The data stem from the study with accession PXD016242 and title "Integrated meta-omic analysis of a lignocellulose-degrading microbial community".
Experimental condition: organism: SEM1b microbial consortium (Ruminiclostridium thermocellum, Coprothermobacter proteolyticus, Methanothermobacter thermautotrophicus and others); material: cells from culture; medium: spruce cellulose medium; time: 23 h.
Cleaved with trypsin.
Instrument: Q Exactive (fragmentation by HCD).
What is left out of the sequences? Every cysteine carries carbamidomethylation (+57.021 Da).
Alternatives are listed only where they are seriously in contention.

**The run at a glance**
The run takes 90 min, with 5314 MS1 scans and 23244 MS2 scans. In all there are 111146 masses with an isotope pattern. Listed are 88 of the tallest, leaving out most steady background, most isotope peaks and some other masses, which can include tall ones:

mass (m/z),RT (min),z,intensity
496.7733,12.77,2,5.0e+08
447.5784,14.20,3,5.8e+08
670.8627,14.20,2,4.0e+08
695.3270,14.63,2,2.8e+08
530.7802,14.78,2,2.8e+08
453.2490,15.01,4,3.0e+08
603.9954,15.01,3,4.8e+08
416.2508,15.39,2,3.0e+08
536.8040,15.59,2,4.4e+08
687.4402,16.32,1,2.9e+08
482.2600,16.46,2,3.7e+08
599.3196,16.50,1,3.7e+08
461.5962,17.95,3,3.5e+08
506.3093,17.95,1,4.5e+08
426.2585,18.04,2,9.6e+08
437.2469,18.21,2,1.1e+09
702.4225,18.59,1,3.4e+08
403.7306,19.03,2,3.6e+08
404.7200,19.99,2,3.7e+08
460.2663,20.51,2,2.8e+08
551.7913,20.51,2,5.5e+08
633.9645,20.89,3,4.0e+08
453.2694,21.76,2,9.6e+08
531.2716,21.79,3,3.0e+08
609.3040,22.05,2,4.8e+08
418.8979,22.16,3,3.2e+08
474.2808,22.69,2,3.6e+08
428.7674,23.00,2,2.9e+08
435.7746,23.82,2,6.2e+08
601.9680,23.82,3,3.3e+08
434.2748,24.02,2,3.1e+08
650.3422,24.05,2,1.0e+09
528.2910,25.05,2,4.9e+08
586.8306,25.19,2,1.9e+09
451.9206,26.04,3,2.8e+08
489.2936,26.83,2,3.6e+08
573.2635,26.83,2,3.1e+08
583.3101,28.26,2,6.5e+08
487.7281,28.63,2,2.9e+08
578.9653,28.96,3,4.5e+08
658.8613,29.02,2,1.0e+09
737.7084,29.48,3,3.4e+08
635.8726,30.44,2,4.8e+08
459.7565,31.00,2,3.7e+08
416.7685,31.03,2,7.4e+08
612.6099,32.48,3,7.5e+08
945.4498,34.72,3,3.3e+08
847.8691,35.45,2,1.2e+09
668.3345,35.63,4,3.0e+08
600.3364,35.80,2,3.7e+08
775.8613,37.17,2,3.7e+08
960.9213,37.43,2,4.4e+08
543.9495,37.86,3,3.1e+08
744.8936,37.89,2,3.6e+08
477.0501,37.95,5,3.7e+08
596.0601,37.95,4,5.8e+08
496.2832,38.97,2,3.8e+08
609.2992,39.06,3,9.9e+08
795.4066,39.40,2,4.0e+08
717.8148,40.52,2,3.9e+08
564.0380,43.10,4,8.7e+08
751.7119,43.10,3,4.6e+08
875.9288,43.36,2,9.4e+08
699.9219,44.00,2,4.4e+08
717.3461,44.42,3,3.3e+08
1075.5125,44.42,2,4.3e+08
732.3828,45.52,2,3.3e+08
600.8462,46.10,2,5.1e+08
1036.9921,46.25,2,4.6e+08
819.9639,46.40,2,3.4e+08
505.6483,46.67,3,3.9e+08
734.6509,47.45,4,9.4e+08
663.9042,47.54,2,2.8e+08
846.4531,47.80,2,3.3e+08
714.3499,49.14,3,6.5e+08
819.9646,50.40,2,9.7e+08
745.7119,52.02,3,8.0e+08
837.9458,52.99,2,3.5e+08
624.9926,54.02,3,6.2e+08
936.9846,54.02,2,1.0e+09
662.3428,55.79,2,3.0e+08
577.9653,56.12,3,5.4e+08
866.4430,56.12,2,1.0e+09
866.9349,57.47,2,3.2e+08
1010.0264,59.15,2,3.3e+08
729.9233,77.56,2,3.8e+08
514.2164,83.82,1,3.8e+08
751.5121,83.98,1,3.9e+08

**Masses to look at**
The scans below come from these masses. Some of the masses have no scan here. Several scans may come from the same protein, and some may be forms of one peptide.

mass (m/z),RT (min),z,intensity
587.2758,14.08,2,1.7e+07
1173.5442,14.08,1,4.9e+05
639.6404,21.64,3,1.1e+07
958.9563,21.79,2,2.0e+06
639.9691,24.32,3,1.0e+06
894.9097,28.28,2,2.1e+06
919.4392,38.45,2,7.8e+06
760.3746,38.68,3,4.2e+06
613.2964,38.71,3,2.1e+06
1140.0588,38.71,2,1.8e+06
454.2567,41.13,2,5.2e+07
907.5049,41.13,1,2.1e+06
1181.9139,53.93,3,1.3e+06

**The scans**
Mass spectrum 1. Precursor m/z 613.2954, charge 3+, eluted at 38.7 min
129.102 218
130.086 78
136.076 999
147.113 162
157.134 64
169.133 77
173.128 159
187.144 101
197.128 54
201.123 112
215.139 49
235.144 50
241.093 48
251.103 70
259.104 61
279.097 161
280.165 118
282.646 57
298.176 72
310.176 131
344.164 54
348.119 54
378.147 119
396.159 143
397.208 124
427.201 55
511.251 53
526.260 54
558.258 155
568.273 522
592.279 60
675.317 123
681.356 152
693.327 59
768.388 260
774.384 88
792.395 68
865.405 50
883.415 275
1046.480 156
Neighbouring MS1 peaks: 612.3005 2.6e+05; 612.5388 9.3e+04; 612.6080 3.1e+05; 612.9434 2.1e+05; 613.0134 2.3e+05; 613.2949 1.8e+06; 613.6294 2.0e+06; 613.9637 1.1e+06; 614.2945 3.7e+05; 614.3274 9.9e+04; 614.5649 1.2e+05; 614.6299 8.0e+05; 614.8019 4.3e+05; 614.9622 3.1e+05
Proposed peptide: FTM(+15.99)PVTVYDSLGNSYK (99%)
From: Flagellar hook protein FlgE (Cthe_0474, A3DCN3, Acetivibrio thermocellus)
Peak assignments: 129.102: y1-H2O, 130.086: y1-NH3, 136.076: imm. Y, 147.113: y1, 169.133: int. PV-CO, 173.128: int. VT-CO, 197.128: int. PV, 201.123: int. VT, 241.093: int. GNS-H2O, 251.103: int. SY, 259.104: int. GNS, 279.097: int. YD, 280.165: int. PVT-H2O, 298.176: int. PVT, 310.176: y2, 344.164: int. M(+15.99)PV, 378.147: b3-H2O, 396.159: b3, 397.208: y3, 511.251: y4, 568.273: y5, 592.279: b5, 675.317: b6-H2O, 681.356: y6, 693.327: b6, 768.388: y7, 774.384: b7-H2O, 792.395: b7, 865.405: y8-H2O, 883.415: y8, 1046.480: y9

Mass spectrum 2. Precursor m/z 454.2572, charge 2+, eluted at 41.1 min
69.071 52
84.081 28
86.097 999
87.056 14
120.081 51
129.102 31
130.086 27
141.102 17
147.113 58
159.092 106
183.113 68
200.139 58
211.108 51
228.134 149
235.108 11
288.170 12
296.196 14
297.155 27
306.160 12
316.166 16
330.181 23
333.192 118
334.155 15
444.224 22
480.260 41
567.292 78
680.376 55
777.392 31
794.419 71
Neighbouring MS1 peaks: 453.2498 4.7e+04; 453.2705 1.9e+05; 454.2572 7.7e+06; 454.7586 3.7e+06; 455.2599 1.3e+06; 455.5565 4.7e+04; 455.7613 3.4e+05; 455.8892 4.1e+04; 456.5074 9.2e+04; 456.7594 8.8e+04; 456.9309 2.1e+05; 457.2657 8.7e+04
Proposed peptide: INISFWK (95%)
From: Flagellar hook protein FlgE (Cthe_0474, A3DCN3, Acetivibrio thermocellus)
Peak assignments: 84.081: imm. K-NH3, 86.097: imm. L/I, 87.056: imm. N, 120.081: imm. F, 129.102: y1-H2O, 130.086: y1-NH3, 147.113: y1, 159.092: imm. W, 200.139: a2, 211.108: b2-NH3, 228.134: b2, 235.108: int. SF, 306.160: int. FW-CO, 316.166: y2-NH3, 333.192: y2, 334.155: int. FW, 480.260: y3, 567.292: y4, 680.376: y5, 777.392: y6-NH3, 794.419: y6

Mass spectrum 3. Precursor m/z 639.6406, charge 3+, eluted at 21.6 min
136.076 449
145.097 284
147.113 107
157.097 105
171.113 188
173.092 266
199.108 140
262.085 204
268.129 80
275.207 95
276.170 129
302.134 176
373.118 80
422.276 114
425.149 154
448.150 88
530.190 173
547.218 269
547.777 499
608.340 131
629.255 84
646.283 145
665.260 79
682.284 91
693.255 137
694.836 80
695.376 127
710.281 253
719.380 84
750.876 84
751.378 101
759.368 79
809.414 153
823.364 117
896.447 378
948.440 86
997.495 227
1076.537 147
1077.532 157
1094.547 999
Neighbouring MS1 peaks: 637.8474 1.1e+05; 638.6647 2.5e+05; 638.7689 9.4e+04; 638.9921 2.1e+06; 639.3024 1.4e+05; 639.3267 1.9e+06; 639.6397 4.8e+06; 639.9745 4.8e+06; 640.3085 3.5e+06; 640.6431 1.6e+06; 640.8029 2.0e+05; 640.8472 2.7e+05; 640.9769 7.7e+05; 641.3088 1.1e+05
Proposed peptide: VGENM(+15.99)YIPTSNSGEFKK (99%)
From: Flagellar hook protein FlgE (Cthe_0474, A3DCN3, Acetivibrio thermocellus)
Peak assignments: 136.076: imm. Y, 147.113: y1, 157.097: b2, 171.113: int. PT-CO, 199.108: int. PT, 262.085: int. NM(+15.99), 268.129: b3-H2O, 275.207: y2, 276.170: int. FK, 422.276: y3, 425.149: int. NM(+15.99)Y, 448.150: int. GENM(+15.99), 530.190: b5-NH3, 547.218: b5, 547.777: y10++, 608.340: y5, 646.283: b6-CH4SO, 682.284: a6, 693.255: b6-NH3, 695.376: y6, 710.281: b6, 759.368: y13++, 809.414: y7, 823.364: b7, 896.447: y8, 997.495: y9, 1076.537: y10-H2O, 1077.532: y10-H2O iso1, 1094.547: y10

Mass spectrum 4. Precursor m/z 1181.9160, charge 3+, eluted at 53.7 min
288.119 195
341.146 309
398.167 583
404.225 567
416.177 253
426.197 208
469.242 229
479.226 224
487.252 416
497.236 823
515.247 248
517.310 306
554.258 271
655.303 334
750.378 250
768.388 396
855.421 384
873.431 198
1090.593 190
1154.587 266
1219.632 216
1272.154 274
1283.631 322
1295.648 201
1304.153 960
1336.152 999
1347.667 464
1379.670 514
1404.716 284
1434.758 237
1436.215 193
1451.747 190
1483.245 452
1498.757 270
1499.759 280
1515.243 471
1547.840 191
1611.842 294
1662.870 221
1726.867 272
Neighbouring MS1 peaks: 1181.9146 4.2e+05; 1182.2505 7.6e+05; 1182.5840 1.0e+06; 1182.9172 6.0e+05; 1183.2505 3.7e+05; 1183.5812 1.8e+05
Proposed peptide: AGTEGVGTLSPGTLEM(+15.99)SNVDLSKEFTEM(+15.99)IITQR (90%)
From: Flagellar hook protein FlgE (Cthe_0474, A3DCN3, Acetivibrio thermocellus)
Peak assignments: 288.119: int. GTE, 341.146: b4-H2O, 398.167: b5-H2O, 404.225: y3, 416.177: b5, 487.252: a6, 497.236: b6-H2O, 515.247: b6, 517.310: y4, 554.258: b7-H2O, 655.303: b8-H2O, 768.388: b9-H2O, 855.421: b10-H2O, 873.431: b10, 1090.593: y9-CH4SO, 1154.587: y9, 1219.632: y10-CH4SO, 1283.631: y10, 1304.153: y23-CH4SO++, 1336.152: y23++, 1347.667: y24-CH4SO++, 1379.670: y24++, 1434.758: y12-CH4SO, 1436.215: y25++, 1483.245: y27-CH4SO++, 1498.757: y12, 1499.759: y12 iso1, 1515.243: y27++, 1547.840: y13-CH4SO, 1611.842: y13, 1662.870: y14-CH4SO, 1726.867: y14

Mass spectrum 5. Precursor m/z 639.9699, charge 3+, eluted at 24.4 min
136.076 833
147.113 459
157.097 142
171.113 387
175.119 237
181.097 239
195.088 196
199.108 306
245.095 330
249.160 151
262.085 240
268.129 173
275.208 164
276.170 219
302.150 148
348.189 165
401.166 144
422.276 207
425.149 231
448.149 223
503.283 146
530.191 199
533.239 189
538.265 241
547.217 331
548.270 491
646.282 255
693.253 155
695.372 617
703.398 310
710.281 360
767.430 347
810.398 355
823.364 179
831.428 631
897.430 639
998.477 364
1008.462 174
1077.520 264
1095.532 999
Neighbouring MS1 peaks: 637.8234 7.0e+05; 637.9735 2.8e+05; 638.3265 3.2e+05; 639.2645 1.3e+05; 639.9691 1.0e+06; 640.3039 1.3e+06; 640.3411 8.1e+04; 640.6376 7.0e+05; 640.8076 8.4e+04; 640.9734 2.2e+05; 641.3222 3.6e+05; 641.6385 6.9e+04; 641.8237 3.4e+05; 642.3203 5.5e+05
Compared with scan 3, this peptide measures about 0.99 Da heavier. Shared peaks include scan 3's b2, b5, b6, b7, y1, y2, y3 and y6. Shifted by that mass, divided by the ion's charge: scan 3's y7 to 810.398, y8 to 897.430, y9 to 998.477, y10 to 1095.532, y10++ to 548.270.
Proposed peptide: VGENM(+15.99)YIPTSN(+0.98)SGEFKK (99%)
From: Flagellar hook protein FlgE (Cthe_0474, A3DCN3, Acetivibrio thermocellus)
Peak assignments: 136.076: imm. Y, 147.113: y1, 157.097: b2, 171.113: int. PT-CO, 181.097: int. PT-H2O, 199.108: int. PT, 262.085: int. NM(+15.99), 268.129: b3-H2O, 275.208: y2, 276.170: int. FK, 348.189: y6++, 401.166: int. PTSN(+0.98), 422.276: y3, 425.149: int. NM(+15.99)Y, 448.149: int. GENM(+15.99), 530.191: b5-NH3, 547.217: b5, 548.270: y10++, 646.282: b6-CH4SO, 693.253: b6-NH3, 695.372: y6, 710.281: b6, 810.398: y7, 823.364: b7, 897.430: y8, 998.477: y9, 1077.520: y10-H2O, 1095.532: y10

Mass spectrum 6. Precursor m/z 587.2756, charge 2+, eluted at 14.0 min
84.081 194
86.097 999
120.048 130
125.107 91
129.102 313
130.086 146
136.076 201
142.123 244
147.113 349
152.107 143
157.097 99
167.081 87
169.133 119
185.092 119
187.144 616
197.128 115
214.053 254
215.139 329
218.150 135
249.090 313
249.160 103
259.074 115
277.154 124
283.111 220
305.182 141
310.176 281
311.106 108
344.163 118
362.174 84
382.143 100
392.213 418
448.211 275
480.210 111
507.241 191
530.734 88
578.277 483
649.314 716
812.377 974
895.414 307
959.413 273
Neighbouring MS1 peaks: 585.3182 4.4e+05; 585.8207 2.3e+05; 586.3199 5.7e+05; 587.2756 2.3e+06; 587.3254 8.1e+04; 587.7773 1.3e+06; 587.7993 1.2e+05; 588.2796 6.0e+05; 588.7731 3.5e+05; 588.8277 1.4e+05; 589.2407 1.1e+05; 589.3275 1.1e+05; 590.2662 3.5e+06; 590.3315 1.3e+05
Proposed peptide: LTM(+15.99)YAADSSAK (99%)
From: Flagellar hook protein FlgE (Cthe_0474, A3DCN3, Acetivibrio thermocellus)
Peak assignments: 84.081: imm. K-NH3, 86.097: imm. L/I, 129.102: y1-H2O, 130.086: y1-NH3, 136.076: imm. Y, 147.113: y1, 187.144: a2, 197.128: b2-H2O, 215.139: b2, 218.150: y2, 249.090: int. TM(+15.99), 283.111: int. M(+15.99)Y-CO, 305.182: y3, 311.106: int. M(+15.99)Y, 344.163: b3-H2O, 362.174: b3, 382.143: int. M(+15.99)YA, 392.213: y4, 448.211: y9-CH4SO++, 480.210: y9++, 507.241: y5, 530.734: y10++, 578.277: y6, 649.314: y7, 812.377: y8, 895.414: y9-CH4SO, 959.413: y9

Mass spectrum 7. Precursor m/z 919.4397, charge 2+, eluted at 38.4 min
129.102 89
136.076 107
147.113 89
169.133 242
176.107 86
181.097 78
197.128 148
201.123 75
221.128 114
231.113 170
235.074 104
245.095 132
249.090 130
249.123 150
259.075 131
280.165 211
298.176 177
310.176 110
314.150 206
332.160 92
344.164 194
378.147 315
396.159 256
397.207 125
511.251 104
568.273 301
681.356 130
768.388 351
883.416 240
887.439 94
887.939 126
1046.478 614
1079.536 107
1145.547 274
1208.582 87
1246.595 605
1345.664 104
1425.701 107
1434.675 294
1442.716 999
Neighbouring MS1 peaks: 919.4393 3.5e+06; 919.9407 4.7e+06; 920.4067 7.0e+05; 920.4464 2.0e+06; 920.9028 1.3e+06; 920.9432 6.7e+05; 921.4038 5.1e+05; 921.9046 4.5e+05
Same neutral mass as scan 1, at another charge and at about the same time. Shared peaks include that scan's y2, y3, y4, y5, y6, y7, y8 and y9.
Proposed peptide: FTM(+15.99)PVTVYDSLGNSYK (99%)
From: Flagellar hook protein FlgE (Cthe_0474, A3DCN3, Acetivibrio thermocellus)
Peak assignments: 129.102: y1-H2O, 136.076: imm. Y, 147.113: y1, 169.133: int. PV-CO, 197.128: int. PV, 201.123: int. VT, 221.128: a2, 231.113: b2-H2O, 245.095: int. M(+15.99)P, 249.090: int. TM(+15.99), 249.123: b2, 280.165: int. PVT-H2O, 298.176: int. PVT, 310.176: y2, 332.160: b3-CH4SO, 344.164: int. M(+15.99)PV, 378.147: b3-H2O, 396.159: b3, 397.207: y3, 511.251: y4, 568.273: y5, 681.356: y6, 768.388: y7, 883.416: y8, 887.439: parent-CH4SO++, 887.939: parent-CH4SO++ iso1, 1046.478: y9, 1145.547: y10, 1246.595: y11, 1345.664: y12, 1425.701: y13-NH3, 1442.716: y13

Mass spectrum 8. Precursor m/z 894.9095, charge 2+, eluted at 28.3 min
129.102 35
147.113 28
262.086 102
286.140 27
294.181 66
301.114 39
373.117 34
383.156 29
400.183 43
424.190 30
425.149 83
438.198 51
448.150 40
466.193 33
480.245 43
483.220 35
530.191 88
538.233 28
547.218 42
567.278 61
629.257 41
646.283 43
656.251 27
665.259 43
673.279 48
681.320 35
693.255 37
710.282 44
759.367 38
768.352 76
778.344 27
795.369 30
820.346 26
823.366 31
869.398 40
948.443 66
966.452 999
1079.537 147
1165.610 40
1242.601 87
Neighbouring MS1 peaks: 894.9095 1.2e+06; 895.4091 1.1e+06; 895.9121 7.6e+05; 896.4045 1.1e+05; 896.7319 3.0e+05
Relative to scan 3, this peptide measures about 128.10 Da lighter. The peaks in common include that scan's b5, b6, b7 and y1. Moved by the same mass: scan 3's y3 to 294.181 (y2 here), y5 to 480.245 (y4 here), y6 to 567.278 (y5 here), y7 to 681.320 (y6 here), y8 to 768.352 (y7 here).
Proposed peptide: VGENM(+15.99)YIPTSNSGEFK (99%)
From: Flagellar hook protein FlgE (Cthe_0474, A3DCN3, Acetivibrio thermocellus)
Peak assignments: 129.102: a2, 147.113: y1, 262.086: int. NM(+15.99), 286.140: b3, 294.181: y2, 301.114: int. GEN, 383.156: b4-NH3, 400.183: b4, 424.190: int. M(+15.99)YI, 425.149: int. NM(+15.99)Y, 448.150: int. GENM(+15.99), 480.245: y4, 483.220: b5-CH4SO, 530.191: b5-NH3, 538.233: int. NM(+15.99)YI, 547.218: b5, 567.278: y5, 646.283: b6-CH4SO, 681.320: y6, 693.255: b6-NH3, 710.282: b6, 759.367: b7-CH4SO, 768.352: y7, 795.369: a7, 823.366: b7, 869.398: y8, 948.443: y9-H2O, 966.452: y9, 1079.537: y10, 1242.601: y11

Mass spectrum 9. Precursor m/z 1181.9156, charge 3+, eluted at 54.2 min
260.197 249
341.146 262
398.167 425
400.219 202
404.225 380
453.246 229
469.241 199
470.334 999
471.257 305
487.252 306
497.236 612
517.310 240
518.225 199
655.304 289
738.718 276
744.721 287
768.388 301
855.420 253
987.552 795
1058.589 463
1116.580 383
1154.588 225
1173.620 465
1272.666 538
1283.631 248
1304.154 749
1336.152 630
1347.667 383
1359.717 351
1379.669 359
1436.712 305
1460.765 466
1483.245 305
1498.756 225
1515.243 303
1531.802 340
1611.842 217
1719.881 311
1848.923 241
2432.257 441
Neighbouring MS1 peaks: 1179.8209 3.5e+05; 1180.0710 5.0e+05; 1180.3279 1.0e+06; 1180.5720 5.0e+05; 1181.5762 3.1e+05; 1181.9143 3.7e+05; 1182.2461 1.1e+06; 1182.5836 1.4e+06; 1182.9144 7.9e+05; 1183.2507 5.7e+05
The same precursor as scan 4. Recurring here: scan 4's y4, y9, y10, y12, y13, y23++, y24++ and y27++.
Proposed peptide: AGTEGVGTLSPGTLEM(+15.99)SNVDLSKEFTEM(+15.99)IITQR (90%)
From: Flagellar hook protein FlgE (Cthe_0474, A3DCN3, Acetivibrio thermocellus)
Peak assignments: 341.146: b4-H2O, 398.167: b5-H2O, 404.225: y3, 497.236: b6-H2O, 517.310: y4, 655.304: b8-H2O, 768.388: b9-H2O, 855.420: b10-H2O, 1154.588: y9, 1283.631: y10, 1304.154: y23-CH4SO++, 1336.152: y23++, 1347.667: y24-CH4SO++, 1379.669: y24++, 1483.245: y27-CH4SO++, 1498.756: y12, 1515.243: y27++, 1611.842: y13

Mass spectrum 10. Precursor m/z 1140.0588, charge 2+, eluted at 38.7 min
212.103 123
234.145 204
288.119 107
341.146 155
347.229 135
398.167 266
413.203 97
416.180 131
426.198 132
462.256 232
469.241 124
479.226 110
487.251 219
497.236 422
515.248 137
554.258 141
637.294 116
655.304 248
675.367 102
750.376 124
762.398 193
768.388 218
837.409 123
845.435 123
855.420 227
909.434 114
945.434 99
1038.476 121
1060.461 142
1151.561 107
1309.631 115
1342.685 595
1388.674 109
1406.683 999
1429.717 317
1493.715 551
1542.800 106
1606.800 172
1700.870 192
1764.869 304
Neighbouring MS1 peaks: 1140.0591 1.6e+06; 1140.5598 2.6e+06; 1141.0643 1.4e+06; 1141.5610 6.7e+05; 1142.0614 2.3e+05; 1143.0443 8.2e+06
Compared with scan 4, this peptide measures about 1264.62 Da lighter. The peaks in common include that scan's b5 and b6. Moved by the same mass: that scan's y13 to 347.229 (y3 here).
Proposed peptide: AGTEGVGTLSPGTLEM(+15.99)SNVDLSK (99%)
From: Flagellar hook protein FlgE (Cthe_0474, A3DCN3, Acetivibrio thermocellus)
Peak assignments: 212.103: b3-H2O, 234.145: y2, 288.119: int. GTE, 341.146: b4-H2O, 347.229: y3, 398.167: b5-H2O, 416.180: b5, 462.256: y4, 487.251: a6, 497.236: b6-H2O, 515.248: b6, 554.258: b7-H2O, 655.304: b8-H2O, 675.367: y6, 762.398: y7, 768.388: b9-H2O, 845.435: y8-CH4SO, 855.420: b10-H2O, 909.434: y8, 1038.476: y9, 1151.561: y10, 1309.631: y12, 1342.685: y13-CH4SO, 1388.674: y13-H2O, 1406.683: y13, 1429.717: y14-CH4SO, 1493.715: y14, 1542.800: y15-CH4SO, 1606.800: y15, 1700.870: y17-CH4SO, 1764.869: y17

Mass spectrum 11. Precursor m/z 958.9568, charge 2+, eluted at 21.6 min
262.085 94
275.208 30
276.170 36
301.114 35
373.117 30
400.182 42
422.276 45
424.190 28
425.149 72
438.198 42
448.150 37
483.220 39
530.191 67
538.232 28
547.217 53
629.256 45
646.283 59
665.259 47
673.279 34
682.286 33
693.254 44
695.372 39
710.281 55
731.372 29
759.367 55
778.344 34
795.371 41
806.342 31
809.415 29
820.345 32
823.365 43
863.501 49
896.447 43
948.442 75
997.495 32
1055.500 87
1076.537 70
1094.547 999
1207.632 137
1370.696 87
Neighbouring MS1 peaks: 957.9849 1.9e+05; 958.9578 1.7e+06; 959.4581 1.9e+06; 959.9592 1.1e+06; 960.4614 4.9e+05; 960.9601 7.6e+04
The same neutral mass as scan 3, in a different charge state and at about the same time. Shared peaks include scan 3's y2, y3, y6, y7, y8, y9, y10 and y13++.
Proposed peptide: VGENM(+15.99)YIPTSNSGEFKK (99%)
From: Flagellar hook protein FlgE (Cthe_0474, A3DCN3, Acetivibrio thermocellus)
Peak assignments: 262.085: int. NM(+15.99), 275.208: y2, 276.170: int. FK, 301.114: int. GEN, 400.182: b4, 422.276: y3, 424.190: int. M(+15.99)YI, 425.149: int. NM(+15.99)Y, 448.150: int. GENM(+15.99), 483.220: b5-CH4SO, 530.191: b5-NH3, 538.232: int. NM(+15.99)YI, 547.217: b5, 646.283: b6-CH4SO, 682.286: a6, 693.254: b6-NH3, 695.372: y6, 710.281: b6, 759.367: y13++, 795.371: a7, 806.342: b7-NH3, 809.415: y7, 823.365: b7, 896.447: y8, 997.495: y9, 1076.537: y10-H2O, 1094.547: y10, 1207.632: y11, 1370.696: y12

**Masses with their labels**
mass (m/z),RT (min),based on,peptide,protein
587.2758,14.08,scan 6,LTM(+15.99)YAADSSAK,Flagellar hook protein FlgE (A3DCN3)
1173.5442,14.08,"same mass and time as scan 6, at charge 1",LTM(+15.99)YAADSSAK,Flagellar hook protein FlgE (A3DCN3)
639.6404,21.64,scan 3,VGENM(+15.99)YIPTSNSGEFKK,Flagellar hook protein FlgE (A3DCN3)
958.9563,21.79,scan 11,VGENM(+15.99)YIPTSNSGEFKK,Flagellar hook protein FlgE (A3DCN3)
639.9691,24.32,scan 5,VGENM(+15.99)YIPTSN(+0.98)SGEFKK,Flagellar hook protein FlgE (A3DCN3)
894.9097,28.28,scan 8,VGENM(+15.99)YIPTSNSGEFK,Flagellar hook protein FlgE (A3DCN3)
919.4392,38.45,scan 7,FTM(+15.99)PVTVYDSLGNSYK,Flagellar hook protein FlgE (A3DCN3)
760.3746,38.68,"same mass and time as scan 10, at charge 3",AGTEGVGTLSPGTLEM(+15.99)SNVDLSK,Flagellar hook protein FlgE (A3DCN3)
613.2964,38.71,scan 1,FTM(+15.99)PVTVYDSLGNSYK,Flagellar hook protein FlgE (A3DCN3)
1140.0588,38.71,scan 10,AGTEGVGTLSPGTLEM(+15.99)SNVDLSK,Flagellar hook protein FlgE (A3DCN3)
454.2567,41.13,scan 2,INISFWK,Flagellar hook protein FlgE (A3DCN3)
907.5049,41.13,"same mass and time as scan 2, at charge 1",INISFWK,Flagellar hook protein FlgE (A3DCN3)
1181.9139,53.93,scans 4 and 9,AGTEGVGTLSPGTLEM(+15.99)SNVDLSKEFTEM(+15.99)IITQR,Flagellar hook protein FlgE (A3DCN3)

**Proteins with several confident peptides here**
- Scans 1, 2, 3, 4, 5, 6, 7, 8, 9, 10 and 11: 7 peptides of Flagellar hook protein FlgE (Cthe_0474, A3DCN3, Acetivibrio thermocellus). These scans cover residues 211-233, 302-312, 364-380 and 384-416 of its 440 residues.